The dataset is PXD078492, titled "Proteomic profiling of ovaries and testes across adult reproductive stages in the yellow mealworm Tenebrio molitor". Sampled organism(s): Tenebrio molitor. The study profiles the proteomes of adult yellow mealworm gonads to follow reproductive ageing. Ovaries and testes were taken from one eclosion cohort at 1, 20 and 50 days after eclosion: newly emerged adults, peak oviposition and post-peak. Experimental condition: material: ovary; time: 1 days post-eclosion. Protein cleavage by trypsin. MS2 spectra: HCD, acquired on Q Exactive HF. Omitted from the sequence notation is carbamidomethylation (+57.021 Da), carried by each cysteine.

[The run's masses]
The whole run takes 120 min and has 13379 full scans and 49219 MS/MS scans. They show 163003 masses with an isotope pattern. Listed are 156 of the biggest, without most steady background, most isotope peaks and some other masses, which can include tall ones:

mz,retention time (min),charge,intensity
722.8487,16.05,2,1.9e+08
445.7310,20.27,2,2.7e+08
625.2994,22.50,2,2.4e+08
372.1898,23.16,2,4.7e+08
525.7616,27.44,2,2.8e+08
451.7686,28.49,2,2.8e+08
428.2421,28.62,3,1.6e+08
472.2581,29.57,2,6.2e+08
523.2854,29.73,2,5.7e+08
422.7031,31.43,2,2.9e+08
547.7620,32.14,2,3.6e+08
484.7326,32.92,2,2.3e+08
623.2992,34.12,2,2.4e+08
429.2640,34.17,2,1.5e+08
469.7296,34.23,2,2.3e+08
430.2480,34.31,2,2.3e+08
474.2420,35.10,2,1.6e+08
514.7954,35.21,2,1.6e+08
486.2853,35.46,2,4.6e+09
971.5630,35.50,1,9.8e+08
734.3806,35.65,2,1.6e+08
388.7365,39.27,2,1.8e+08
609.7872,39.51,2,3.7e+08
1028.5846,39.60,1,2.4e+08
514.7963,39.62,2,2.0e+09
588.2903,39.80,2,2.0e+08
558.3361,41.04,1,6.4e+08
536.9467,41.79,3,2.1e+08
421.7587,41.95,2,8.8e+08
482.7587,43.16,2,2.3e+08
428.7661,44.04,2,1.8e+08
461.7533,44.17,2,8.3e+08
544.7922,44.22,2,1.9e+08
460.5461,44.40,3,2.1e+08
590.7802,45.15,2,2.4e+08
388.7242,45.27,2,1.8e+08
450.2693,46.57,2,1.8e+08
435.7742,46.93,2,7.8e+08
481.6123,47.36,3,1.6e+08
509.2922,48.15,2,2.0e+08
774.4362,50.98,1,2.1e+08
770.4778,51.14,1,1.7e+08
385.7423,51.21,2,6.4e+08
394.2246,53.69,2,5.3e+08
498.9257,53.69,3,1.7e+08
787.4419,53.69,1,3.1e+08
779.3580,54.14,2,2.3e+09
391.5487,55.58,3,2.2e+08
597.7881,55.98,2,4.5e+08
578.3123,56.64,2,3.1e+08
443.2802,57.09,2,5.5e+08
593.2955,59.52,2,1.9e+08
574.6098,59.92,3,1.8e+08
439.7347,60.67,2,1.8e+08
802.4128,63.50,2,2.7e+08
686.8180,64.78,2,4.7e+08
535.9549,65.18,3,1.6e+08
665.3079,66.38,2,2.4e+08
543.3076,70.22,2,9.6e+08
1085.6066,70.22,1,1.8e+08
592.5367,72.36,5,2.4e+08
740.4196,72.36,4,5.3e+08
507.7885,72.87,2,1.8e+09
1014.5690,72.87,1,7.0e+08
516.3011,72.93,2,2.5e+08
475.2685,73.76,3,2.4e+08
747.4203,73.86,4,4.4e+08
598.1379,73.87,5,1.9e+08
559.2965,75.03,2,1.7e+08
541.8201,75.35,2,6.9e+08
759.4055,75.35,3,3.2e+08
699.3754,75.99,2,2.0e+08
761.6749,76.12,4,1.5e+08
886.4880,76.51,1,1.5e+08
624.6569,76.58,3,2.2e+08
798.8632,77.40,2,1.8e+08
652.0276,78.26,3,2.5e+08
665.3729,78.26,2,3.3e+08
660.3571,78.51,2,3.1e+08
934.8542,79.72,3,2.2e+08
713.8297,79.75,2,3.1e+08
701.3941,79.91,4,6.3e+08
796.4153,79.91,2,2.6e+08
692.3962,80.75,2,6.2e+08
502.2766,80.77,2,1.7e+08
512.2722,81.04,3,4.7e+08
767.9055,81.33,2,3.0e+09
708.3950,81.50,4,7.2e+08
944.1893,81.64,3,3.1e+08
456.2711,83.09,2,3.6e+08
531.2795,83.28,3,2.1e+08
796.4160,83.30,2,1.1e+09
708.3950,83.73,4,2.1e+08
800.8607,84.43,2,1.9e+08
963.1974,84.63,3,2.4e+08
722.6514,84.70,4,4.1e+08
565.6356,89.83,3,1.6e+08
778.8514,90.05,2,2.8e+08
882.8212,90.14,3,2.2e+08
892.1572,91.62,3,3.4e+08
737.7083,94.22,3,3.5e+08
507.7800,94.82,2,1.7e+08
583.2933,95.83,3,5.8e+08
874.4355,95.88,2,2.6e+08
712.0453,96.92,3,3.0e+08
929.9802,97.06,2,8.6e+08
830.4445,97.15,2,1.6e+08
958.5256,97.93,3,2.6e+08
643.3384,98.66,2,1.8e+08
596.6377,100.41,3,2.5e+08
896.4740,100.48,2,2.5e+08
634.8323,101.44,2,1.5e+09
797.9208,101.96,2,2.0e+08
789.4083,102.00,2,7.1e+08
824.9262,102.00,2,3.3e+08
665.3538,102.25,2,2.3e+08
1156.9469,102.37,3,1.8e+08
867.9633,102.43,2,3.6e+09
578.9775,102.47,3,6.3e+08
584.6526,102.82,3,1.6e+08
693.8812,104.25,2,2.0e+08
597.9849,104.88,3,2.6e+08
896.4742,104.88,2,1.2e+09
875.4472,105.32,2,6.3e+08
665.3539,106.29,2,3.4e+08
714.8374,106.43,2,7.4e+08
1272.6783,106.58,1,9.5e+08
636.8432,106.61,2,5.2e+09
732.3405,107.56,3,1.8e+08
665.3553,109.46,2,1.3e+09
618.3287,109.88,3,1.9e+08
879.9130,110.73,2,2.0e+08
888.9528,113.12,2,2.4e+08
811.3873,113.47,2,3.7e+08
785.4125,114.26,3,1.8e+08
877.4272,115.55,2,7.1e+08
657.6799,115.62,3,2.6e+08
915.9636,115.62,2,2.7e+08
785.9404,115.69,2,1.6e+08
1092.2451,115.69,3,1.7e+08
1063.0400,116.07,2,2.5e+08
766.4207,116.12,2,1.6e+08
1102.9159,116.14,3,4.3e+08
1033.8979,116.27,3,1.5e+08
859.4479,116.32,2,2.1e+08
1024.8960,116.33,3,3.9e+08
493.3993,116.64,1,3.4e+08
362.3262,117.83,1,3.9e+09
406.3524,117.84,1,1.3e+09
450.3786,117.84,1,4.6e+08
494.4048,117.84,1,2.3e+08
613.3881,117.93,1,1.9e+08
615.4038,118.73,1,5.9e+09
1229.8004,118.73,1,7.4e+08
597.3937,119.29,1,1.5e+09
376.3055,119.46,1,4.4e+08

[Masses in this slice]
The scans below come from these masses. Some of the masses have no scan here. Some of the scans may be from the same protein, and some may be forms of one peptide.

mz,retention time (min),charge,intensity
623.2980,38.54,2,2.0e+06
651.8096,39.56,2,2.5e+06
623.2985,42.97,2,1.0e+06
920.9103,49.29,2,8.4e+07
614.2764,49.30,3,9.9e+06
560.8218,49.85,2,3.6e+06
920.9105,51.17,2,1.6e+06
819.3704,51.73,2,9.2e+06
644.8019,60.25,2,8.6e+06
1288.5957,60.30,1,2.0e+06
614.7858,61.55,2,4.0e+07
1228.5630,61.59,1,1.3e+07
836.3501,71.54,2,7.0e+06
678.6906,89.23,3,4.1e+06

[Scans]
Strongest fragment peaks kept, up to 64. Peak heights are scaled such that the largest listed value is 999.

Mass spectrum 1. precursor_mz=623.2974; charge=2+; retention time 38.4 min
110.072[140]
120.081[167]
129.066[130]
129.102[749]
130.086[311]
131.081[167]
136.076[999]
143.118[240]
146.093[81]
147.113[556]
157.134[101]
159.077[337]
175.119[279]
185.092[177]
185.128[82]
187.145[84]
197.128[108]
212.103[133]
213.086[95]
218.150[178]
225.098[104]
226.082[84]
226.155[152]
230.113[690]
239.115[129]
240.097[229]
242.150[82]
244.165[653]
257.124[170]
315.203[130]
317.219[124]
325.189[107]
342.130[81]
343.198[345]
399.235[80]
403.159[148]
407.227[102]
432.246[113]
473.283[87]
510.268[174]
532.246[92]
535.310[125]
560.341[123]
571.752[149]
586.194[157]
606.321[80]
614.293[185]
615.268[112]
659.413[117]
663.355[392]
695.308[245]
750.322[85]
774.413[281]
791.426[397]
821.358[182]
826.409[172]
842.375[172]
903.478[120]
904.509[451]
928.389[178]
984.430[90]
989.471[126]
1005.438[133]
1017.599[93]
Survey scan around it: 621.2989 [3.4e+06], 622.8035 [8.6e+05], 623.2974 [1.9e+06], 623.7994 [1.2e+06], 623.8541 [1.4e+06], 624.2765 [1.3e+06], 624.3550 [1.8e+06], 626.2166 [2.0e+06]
Matched peaks: 147.113 y1, 244.165 y2, 407.227 y3, 606.321 y5, 826.409 y7, 989.471 y8, 257.124 b2, 129.102 y1-H2O, 130.086 y1-NH3, 226.155 y2-H2O, 239.115 b2-H2O, 240.097 b2-NH3, 403.159 b3-NH3, 750.322 b6-H2O, 821.358 b7-H2O, 614.293 prec-H2O(2+), 136.076 Y immonium
Hits:
#1 QQYYGQAYPK (0.99)
From: Uncharacterized protein (GEV33_014427, A0A8J6H608)
Further peaks fit a co-eluting peptide: QNYFYQNDR (2+, m/z 624.28): 175.119 y1, 532.246 y4, 695.308 y5, 842.375 y6, 1005.438 y7

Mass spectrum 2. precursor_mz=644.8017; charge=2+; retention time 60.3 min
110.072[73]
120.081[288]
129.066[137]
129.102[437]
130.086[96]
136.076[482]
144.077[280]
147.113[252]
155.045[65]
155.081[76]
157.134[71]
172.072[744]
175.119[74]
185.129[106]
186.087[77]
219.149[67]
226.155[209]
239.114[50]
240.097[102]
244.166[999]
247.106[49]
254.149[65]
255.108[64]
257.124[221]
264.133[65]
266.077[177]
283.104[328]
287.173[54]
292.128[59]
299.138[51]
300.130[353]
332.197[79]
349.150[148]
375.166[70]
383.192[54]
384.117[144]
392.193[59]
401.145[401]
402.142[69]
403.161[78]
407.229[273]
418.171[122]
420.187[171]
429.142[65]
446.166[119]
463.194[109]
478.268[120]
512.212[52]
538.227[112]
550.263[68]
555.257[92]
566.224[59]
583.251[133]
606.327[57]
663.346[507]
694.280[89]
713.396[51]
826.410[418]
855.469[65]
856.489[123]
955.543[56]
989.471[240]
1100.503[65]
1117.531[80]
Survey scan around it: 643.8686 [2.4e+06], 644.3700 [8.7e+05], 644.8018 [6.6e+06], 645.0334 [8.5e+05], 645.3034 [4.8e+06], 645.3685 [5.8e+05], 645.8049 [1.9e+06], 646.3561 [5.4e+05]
Relative to scan 1, this peptide measures about 43.01 Da heavier. The peaks in common include scan 1's y1, y2, y3, y5, y7 and y8. Moved by the same mass: that scan's b2 to 300.130.
Matched peaks: 147.113 y1, 244.166 y2, 407.229 y3, 478.268 y4, 606.327 y5, 663.346 y6, 826.410 y7, 989.471 y8, 1117.531 y9, 172.072 b1, 300.130 b2, 463.194 b3, 129.102 y1-H2O, 130.086 y1-NH3, 226.155 y2-H2O, 1100.503 y9-NH3, 283.104 b2-NH3, 446.166 b3-NH3, 144.077 a1, 186.087 internal GQ, 257.124 internal GQA, 264.133 internal QY-CO, 292.128 internal QY, 349.150 internal YGQ, 420.187 internal YGQA, 512.212 internal QYYG, 136.076 Y immonium
Hits:
#1 [Carbamyl]-QQYYGQAYPK (0.90)
From: Uncharacterized protein (GEV33_014427, A0A8J6H608)

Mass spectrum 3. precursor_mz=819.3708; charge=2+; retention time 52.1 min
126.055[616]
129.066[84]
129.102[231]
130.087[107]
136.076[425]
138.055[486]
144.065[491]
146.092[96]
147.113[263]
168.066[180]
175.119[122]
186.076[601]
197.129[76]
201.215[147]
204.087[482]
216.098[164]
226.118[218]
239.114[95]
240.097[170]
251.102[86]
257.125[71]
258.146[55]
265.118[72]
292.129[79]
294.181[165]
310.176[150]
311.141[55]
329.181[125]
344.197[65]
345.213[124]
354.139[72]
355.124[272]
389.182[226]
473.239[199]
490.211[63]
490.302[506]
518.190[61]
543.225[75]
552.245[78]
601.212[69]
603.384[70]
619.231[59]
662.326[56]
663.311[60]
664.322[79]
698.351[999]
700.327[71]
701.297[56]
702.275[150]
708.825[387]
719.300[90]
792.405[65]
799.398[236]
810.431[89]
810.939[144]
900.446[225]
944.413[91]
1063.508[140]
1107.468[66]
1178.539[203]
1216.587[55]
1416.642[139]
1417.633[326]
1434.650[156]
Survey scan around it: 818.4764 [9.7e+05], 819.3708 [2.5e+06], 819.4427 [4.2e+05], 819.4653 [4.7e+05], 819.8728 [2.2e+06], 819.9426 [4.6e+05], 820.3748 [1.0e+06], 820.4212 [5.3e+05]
Matched peaks: 147.113 y1, 310.176 y2, 473.239 y3, 698.351 y5, 799.398 y6, 900.446 y7, 1063.508 y8, 1178.539 y9, 257.125 b2, 129.102 y1-H2O, 130.087 y1-NH3, 239.114 b2-H2O, 240.097 b2-NH3, 354.139 b3-H2O, 355.124 b3-NH3, 518.190 b4-NH3, 619.231 b5-NH3, 719.300 b6-H2O, 944.413 b8-H2O, 1107.468 b9-H2O, 138.055 oxonium HexNAc fragment, 144.065 oxonium HexNAc fragment, 168.066 oxonium HexNAc-2H2O, 186.076 oxonium HexNAc-H2O, 204.087 oxonium HexNAc, 1434.650 Y0, 226.118 internal PQ, 265.118 internal YT, 292.129 internal QY, 389.182 internal PQY, 552.245 internal PQYY, 136.076 Y immonium
Hits:
#1 QQDYTTPQYYK, carrying O-linked sugar of composition HexNAc1 (+203.079 Da) at an undetermined site (0.90)
From: Uncharacterized protein (GEV33_014427, A0A8J6H608)

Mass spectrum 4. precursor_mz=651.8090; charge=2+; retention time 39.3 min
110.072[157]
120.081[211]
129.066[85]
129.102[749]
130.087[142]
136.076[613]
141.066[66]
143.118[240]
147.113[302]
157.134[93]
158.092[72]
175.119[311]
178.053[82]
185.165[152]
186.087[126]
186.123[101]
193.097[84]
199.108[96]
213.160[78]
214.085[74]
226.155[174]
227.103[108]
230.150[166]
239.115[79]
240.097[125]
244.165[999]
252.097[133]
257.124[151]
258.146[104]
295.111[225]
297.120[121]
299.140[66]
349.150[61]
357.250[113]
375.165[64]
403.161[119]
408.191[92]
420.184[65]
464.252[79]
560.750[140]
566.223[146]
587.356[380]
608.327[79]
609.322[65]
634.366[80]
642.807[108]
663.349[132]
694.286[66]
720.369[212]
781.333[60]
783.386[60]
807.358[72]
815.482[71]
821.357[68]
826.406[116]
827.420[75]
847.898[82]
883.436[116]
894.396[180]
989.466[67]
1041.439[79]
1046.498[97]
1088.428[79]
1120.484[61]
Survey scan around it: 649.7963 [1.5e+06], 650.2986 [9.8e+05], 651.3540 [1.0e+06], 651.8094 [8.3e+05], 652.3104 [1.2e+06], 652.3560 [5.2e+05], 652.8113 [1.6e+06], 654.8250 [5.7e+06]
Matched peaks: no assignments
Hits: none found

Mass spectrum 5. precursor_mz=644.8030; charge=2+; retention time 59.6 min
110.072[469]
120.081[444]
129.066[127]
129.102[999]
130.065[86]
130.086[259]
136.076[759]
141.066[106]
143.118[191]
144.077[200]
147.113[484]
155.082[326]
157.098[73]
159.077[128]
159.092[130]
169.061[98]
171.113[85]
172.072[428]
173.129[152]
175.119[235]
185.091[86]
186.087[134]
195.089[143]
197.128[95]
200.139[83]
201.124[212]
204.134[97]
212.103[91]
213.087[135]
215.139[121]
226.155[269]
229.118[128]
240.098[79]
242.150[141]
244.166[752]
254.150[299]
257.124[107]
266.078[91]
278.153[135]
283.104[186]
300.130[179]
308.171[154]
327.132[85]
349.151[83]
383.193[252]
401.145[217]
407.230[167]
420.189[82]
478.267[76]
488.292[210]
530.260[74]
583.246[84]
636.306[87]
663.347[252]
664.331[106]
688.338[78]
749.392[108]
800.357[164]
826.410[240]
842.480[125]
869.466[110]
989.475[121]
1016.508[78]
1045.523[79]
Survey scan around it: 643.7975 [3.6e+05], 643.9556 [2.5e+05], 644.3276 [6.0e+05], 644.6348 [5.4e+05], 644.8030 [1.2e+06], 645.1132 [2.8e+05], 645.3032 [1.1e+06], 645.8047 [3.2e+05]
Same precursor as scan 2. Recurring here: scan 2's b2, y1, y2, y3, y4, y6, y7 and y8.
Matched peaks: 147.113 y1, 244.166 y2, 407.230 y3, 478.267 y4, 663.347 y6, 826.410 y7, 989.475 y8, 172.072 b1, 300.130 b2, 129.102 y1-H2O, 130.086 y1-NH3, 226.155 y2-H2O, 283.104 b2-NH3, 144.077 a1, 257.124 internal GQA, 349.151 internal YGQ, 420.189 internal YGQA, 136.076 Y immonium
Hits:
#1 [Carbamyl]-QQYYGQAYPK (0.90)
From: Uncharacterized protein (GEV33_014427, A0A8J6H608)

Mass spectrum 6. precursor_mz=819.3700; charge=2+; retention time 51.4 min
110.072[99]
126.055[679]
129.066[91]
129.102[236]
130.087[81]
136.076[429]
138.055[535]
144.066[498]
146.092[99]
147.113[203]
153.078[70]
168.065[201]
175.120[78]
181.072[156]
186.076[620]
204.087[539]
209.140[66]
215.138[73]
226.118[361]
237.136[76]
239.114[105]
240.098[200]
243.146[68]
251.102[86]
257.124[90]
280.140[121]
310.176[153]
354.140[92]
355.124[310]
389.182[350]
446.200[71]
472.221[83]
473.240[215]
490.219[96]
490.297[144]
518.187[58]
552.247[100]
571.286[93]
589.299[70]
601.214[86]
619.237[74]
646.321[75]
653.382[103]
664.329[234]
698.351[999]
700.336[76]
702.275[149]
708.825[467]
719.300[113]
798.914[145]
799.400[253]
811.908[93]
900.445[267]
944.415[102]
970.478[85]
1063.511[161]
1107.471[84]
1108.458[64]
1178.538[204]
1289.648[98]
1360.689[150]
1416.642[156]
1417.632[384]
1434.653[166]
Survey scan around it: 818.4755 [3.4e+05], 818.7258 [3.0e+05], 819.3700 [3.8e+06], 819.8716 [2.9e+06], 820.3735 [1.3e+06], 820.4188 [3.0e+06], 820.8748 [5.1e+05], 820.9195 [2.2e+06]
Matched peaks: 147.113 y1, 310.176 y2, 473.240 y3, 698.351 y5, 799.400 y6, 900.445 y7, 1063.511 y8, 1178.538 y9, 257.124 b2, 129.102 y1-H2O, 130.087 y1-NH3, 239.114 b2-H2O, 240.098 b2-NH3, 354.140 b3-H2O, 355.124 b3-NH3, 518.187 b4-NH3, 619.237 b5-NH3, 719.300 b6-H2O, 944.415 b8-H2O, 1107.471 b9-H2O, 1108.458 b9-NH3, 138.055 oxonium HexNAc fragment, 144.066 oxonium HexNAc fragment, 168.065 oxonium HexNAc-2H2O, 186.076 oxonium HexNAc-H2O, 204.087 oxonium HexNAc, 1434.653 Y0, 226.118 internal PQ, 389.182 internal PQY, 552.247 internal PQYY, 136.076 Y immonium
Hits:
#1 QQDYTTPQYYK plus O-linked sugar of composition HexNAc1 (+203.079 Da), site not determined (0.90)
From: Uncharacterized protein (GEV33_014427, A0A8J6H608)

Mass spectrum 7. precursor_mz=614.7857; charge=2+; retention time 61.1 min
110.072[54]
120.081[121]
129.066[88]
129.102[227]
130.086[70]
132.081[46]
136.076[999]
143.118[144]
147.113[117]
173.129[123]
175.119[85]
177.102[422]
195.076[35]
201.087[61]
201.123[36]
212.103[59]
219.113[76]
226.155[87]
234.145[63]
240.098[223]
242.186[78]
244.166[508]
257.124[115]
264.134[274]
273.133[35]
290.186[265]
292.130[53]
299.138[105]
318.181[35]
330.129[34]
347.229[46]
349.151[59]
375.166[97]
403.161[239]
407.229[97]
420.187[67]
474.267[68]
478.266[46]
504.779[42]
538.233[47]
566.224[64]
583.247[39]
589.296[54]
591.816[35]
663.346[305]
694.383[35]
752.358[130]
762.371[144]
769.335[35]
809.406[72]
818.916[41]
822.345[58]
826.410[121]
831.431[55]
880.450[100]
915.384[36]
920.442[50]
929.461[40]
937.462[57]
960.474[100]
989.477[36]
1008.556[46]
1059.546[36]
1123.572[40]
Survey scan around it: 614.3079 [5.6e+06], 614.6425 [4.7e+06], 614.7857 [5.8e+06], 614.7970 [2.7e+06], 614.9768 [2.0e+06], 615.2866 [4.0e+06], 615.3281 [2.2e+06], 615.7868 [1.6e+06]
Relative to scan 1, this peptide measures about 17.02 Da lighter. Recurring here: that scan's y1, y2, y3, y7 and y8. Shifted by that mass: scan 1's b2 to 240.098.
Matched peaks: 147.113 y1, 244.166 y2, 407.229 y3, 478.266 y4, 663.346 y6, 826.410 y7, 989.477 y8, 240.098 b2, 403.161 b3, 566.224 b4, 822.345 b7, 129.102 y1-H2O, 130.086 y1-NH3, 226.155 y2-H2O, 589.296 y5-NH3, 212.103 a2, 375.166 a3, 538.233 a4, 257.124 internal GQA, 264.134 internal QY-CO, 292.130 internal QY, 349.151 internal YGQ, 420.187 internal YGQA, 136.076 Y immonium
Hits:
#1 [Gln->pyro-Glu]-QQYYGQAYPK (0.99)
From: Uncharacterized protein (GEV33_014427, A0A8J6H608)

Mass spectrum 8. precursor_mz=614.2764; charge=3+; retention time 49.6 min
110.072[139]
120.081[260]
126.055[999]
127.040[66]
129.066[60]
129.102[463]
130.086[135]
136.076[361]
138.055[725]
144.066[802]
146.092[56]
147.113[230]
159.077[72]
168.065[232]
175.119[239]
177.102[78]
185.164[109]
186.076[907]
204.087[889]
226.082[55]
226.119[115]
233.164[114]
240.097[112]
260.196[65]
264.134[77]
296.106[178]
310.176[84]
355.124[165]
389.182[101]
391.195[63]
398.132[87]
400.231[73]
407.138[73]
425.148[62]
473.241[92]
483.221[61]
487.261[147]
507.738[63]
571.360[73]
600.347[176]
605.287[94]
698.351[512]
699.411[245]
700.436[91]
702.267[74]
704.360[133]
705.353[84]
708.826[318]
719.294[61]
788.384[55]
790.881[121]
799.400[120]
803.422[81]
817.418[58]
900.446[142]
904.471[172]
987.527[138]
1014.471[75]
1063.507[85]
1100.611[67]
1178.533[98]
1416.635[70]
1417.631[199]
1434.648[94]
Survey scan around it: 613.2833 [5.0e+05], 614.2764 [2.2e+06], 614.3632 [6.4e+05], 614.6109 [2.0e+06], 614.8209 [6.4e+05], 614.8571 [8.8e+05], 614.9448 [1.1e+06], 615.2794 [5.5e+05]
Matched peaks: 147.113 y1, 310.176 y2, 473.241 y3, 698.351 y5, 799.400 y6, 900.446 y7, 1063.507 y8, 1178.533 y9, 129.102 y1-H2O, 130.086 y1-NH3, 391.195 y6-H2O(2+), 240.097 b2-NH3, 355.124 b3-NH3, 719.294 b6-H2O, 138.055 oxonium HexNAc fragment, 144.066 oxonium HexNAc fragment, 168.065 oxonium HexNAc-2H2O, 186.076 oxonium HexNAc-H2O, 204.087 oxonium HexNAc, 1434.648 Y0, 226.119 internal PQ, 389.182 internal PQY, 136.076 Y immonium
Hits:
#1 QQDYTTPQYYK with O-linked sugar of composition HexNAc2 (+406.159 Da) (unlocalised) (0.90)
From: Uncharacterized protein (GEV33_014427, A0A8J6H608)

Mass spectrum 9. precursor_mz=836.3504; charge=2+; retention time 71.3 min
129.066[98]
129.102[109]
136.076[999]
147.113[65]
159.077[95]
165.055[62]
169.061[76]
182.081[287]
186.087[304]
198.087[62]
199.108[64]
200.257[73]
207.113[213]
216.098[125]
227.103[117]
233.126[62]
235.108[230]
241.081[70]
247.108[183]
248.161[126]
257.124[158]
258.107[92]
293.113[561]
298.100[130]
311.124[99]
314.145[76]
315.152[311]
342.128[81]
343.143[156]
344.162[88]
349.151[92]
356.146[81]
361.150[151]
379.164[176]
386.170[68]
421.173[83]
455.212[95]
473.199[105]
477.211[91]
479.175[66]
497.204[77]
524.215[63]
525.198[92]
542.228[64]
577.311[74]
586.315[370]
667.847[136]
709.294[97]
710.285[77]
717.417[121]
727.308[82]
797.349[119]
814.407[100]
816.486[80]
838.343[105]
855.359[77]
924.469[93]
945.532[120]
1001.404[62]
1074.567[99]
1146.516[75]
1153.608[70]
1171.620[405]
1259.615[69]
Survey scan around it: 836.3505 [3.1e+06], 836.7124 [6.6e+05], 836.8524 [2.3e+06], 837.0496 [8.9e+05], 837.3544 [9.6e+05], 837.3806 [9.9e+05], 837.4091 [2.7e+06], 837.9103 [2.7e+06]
Matched peaks: 182.081 y1, 311.124 y2, 216.098 b2, 379.164 b3, 542.228 b4, 727.308 b6, 855.359 b7, 293.113 y2-H2O, 421.173 y3-H2O, 479.175 y4-NH3, 198.087 b2-H2O, 361.150 b3-H2O, 524.215 b4-H2O, 525.198 b4-NH3, 709.294 b6-H2O, 710.285 b6-NH3, 838.343 b7-NH3, 1001.404 b8-NH3, 257.124 internal AGQ, 314.145 internal GQQ, 349.151 internal YGQ, 386.170 internal AGQE, 477.211 internal YGQQ, 136.076 Y immonium
Hits:
#1 QSYYGQQYSAGQEY (0.99)
From: Uncharacterized protein (GEV33_014427, A0A8J6H608)

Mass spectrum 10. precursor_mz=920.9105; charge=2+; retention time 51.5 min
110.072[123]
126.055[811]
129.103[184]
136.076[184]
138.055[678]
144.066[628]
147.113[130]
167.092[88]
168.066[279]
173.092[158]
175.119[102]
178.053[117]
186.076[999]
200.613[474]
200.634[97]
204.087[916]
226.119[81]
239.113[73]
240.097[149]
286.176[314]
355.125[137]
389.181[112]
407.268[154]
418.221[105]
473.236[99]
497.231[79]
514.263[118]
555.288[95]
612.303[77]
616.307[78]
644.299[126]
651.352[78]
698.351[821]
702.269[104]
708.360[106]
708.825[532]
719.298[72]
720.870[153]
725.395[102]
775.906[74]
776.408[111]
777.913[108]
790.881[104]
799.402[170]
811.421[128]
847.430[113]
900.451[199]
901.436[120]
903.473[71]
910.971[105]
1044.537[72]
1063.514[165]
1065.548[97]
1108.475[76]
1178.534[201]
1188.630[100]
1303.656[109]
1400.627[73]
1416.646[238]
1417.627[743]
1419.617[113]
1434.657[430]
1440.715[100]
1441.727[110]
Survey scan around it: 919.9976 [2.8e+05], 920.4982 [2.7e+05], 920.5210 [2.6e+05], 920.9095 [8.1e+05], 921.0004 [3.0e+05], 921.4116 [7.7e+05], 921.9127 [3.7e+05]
Matched peaks: 147.113 y1, 473.236 y3, 698.351 y5, 799.402 y6, 900.451 y7, 1063.514 y8, 1178.534 y9, 129.103 y1-H2O, 239.113 b2-H2O, 240.097 b2-NH3, 355.125 b3-NH3, 719.298 b6-H2O, 1108.475 b9-NH3, 138.055 oxonium HexNAc fragment, 144.066 oxonium HexNAc fragment, 168.066 oxonium HexNAc-2H2O, 186.076 oxonium HexNAc-H2O, 204.087 oxonium HexNAc, 1434.657 Y0, 226.119 internal PQ, 389.181 internal PQY, 136.076 Y immonium
Hits:
#1 QQDYTTPQYYK with O-linked sugar of composition HexNAc2 (+406.159 Da); the site is not settled (0.90)
From: Uncharacterized protein (GEV33_014427, A0A8J6H608)

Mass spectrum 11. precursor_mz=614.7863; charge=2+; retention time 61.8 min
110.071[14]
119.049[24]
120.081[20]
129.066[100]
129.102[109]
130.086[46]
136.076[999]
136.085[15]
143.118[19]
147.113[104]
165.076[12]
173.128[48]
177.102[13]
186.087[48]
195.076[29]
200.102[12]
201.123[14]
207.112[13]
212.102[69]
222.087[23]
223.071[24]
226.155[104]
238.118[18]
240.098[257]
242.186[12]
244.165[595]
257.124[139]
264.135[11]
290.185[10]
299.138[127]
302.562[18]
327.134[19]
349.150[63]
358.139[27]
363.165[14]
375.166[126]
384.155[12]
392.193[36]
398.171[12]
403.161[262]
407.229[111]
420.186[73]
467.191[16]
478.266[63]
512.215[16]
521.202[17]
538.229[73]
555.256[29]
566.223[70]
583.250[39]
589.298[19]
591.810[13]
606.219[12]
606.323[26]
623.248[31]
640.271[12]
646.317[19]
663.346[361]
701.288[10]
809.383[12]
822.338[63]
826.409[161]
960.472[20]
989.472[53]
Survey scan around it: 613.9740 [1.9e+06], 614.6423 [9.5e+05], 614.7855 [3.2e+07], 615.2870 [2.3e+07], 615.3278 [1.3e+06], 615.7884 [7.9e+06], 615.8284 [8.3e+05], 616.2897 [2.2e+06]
The same precursor as scan 7. Shared peaks include scan 7's b7, y1, y2, y3, y4, y6, y7 and y8.
Matched peaks: 147.113 y1, 244.165 y2, 407.229 y3, 478.266 y4, 606.323 y5, 663.346 y6, 826.409 y7, 989.472 y8, 240.098 b2, 403.161 b3, 566.223 b4, 623.248 b5, 822.338 b7, 129.102 y1-H2O, 130.086 y1-NH3, 226.155 y2-H2O, 589.298 y5-NH3, 646.317 y6-NH3, 809.383 y7-NH3, 222.087 b2-H2O, 223.071 b2-NH3, 606.219 b5-NH3, 212.102 a2, 375.166 a3, 538.229 a4, 186.087 internal GQ, 200.102 internal QA, 257.124 internal GQA, 299.138 internal YY-CO, 327.134 internal YY, 349.150 internal YGQ, 363.165 internal QAY, 384.155 internal YYG, 420.186 internal YGQA, 512.215 internal QYYG, 136.076 Y immonium
Hits:
#1 [Gln->pyro-Glu]-QQYYGQAYPK (0.99)
From: Uncharacterized protein (GEV33_014427, A0A8J6H608)

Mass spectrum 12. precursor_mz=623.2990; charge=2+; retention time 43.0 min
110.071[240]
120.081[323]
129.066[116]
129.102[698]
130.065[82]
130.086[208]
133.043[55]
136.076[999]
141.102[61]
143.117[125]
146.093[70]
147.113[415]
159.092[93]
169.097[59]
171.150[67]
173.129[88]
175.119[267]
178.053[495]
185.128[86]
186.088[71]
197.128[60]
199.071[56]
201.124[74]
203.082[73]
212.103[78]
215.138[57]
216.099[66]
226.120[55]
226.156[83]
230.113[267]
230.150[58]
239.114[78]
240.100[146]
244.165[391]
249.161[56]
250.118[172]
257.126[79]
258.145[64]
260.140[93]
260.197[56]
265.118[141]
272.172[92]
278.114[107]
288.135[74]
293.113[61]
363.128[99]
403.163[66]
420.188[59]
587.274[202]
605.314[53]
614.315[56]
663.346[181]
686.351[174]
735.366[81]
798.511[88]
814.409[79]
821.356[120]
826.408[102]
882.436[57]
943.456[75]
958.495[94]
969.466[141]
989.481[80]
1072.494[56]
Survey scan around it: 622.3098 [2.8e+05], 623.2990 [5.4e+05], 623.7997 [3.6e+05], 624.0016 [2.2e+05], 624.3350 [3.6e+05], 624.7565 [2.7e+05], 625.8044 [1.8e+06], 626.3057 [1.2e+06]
The same precursor as scan 1, but 5 min later. Shared peaks include scan 1's b2, y1, y2, y7 and y8.
Matched peaks: 147.113 y1, 244.165 y2, 663.346 y6, 826.408 y7, 989.481 y8, 257.126 b2, 420.188 b3, 129.102 y1-H2O, 130.086 y1-NH3, 226.156 y2-H2O, 239.114 b2-H2O, 240.100 b2-NH3, 403.163 b3-NH3, 821.356 b7-H2O, 136.076 Y immonium
Hits:
#1 QQYYGQAYPK (0.99)
From: Uncharacterized protein (GEV33_014427, A0A8J6H608)
Further peaks fit a co-eluting peptide: RVDSEVQEEPVKVVEK (3+, m/z 624.00): 587.274 b5, 686.351 b6, 798.511 y7, 814.409 b7, 1072.494 b9

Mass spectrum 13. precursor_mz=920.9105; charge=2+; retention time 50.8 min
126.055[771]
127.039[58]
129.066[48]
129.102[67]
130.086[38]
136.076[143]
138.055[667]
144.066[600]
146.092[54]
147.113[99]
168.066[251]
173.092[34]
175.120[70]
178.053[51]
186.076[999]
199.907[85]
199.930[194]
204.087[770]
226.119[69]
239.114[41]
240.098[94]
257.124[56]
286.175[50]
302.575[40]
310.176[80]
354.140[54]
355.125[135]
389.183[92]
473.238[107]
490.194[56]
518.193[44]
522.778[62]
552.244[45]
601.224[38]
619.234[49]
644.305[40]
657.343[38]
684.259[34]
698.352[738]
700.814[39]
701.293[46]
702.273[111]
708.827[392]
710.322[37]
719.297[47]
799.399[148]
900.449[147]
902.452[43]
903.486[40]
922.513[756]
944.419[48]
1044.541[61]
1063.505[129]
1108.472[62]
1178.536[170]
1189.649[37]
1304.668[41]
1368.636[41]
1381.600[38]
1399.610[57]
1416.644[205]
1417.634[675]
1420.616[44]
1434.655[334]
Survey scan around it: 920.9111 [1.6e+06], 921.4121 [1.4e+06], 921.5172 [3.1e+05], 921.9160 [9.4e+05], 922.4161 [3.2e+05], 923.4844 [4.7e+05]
Matched peaks: 147.113 y1, 310.176 y2, 473.238 y3, 698.352 y5, 799.399 y6, 900.449 y7, 1063.505 y8, 1178.536 y9, 257.124 b2, 129.102 y1-H2O, 130.086 y1-NH3, 239.114 b2-H2O, 240.098 b2-NH3, 354.140 b3-H2O, 355.125 b3-NH3, 518.193 b4-NH3, 619.234 b5-NH3, 719.297 b6-H2O, 944.419 b8-H2O, 138.055 oxonium HexNAc fragment, 144.066 oxonium HexNAc fragment, 168.066 oxonium HexNAc-2H2O, 186.076 oxonium HexNAc-H2O, 204.087 oxonium HexNAc, 1434.655 Y0, 226.119 internal PQ, 389.183 internal PQY, 552.244 internal PQYY, 136.076 Y immonium
Hits:
#1 QQDYTTPQYYK + O-linked sugar of composition HexNAc2 (+406.159 Da) (site open) (0.90)
From: Uncharacterized protein (GEV33_014427, A0A8J6H608)

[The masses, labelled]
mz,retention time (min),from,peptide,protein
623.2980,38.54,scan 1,QQYYGQAYPK,Uncharacterized protein (A0A8J6H608)
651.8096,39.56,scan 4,unknown,-
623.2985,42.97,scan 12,QQYYGQAYPK,Uncharacterized protein (A0A8J6H608)
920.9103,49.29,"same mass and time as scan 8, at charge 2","QQDYTTPQYYK plus O-linked sugar of composition HexNAc2 (+406.159 Da), site not determined",Uncharacterized protein (A0A8J6H608)
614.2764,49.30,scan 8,"QQDYTTPQYYK and O-linked sugar of composition HexNAc2 (+406.159 Da), position not fixed by the fragments",Uncharacterized protein (A0A8J6H608)
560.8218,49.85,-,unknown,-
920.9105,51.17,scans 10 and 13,"QQDYTTPQYYK plus O-linked sugar of composition HexNAc2 (+406.159 Da), site not determined",Uncharacterized protein (A0A8J6H608)
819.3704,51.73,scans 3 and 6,"QQDYTTPQYYK, carrying O-linked sugar of composition HexNAc1 (+203.079 Da) at an undetermined site",Uncharacterized protein (A0A8J6H608)
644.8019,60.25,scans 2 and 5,[Carbamyl]-QQYYGQAYPK,Uncharacterized protein (A0A8J6H608)
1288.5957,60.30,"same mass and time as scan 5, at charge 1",[Carbamyl]-QQYYGQAYPK,Uncharacterized protein (A0A8J6H608)
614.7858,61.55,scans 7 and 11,[Gln->pyro-Glu]-QQYYGQAYPK,Uncharacterized protein (A0A8J6H608)
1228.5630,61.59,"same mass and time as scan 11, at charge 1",[Gln->pyro-Glu]-QQYYGQAYPK,Uncharacterized protein (A0A8J6H608)
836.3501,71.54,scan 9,QSYYGQQYSAGQEY,Uncharacterized protein (A0A8J6H608)
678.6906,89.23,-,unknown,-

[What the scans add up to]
- Scans 1, 2, 3, 5, 6, 7, 8, 9, 10, 11, 12 and 13: 3 peptides of Uncharacterized protein (GEV33_014427, A0A8J6H608). These scans cover residues 712-722 and 727-750 of its 915 residues.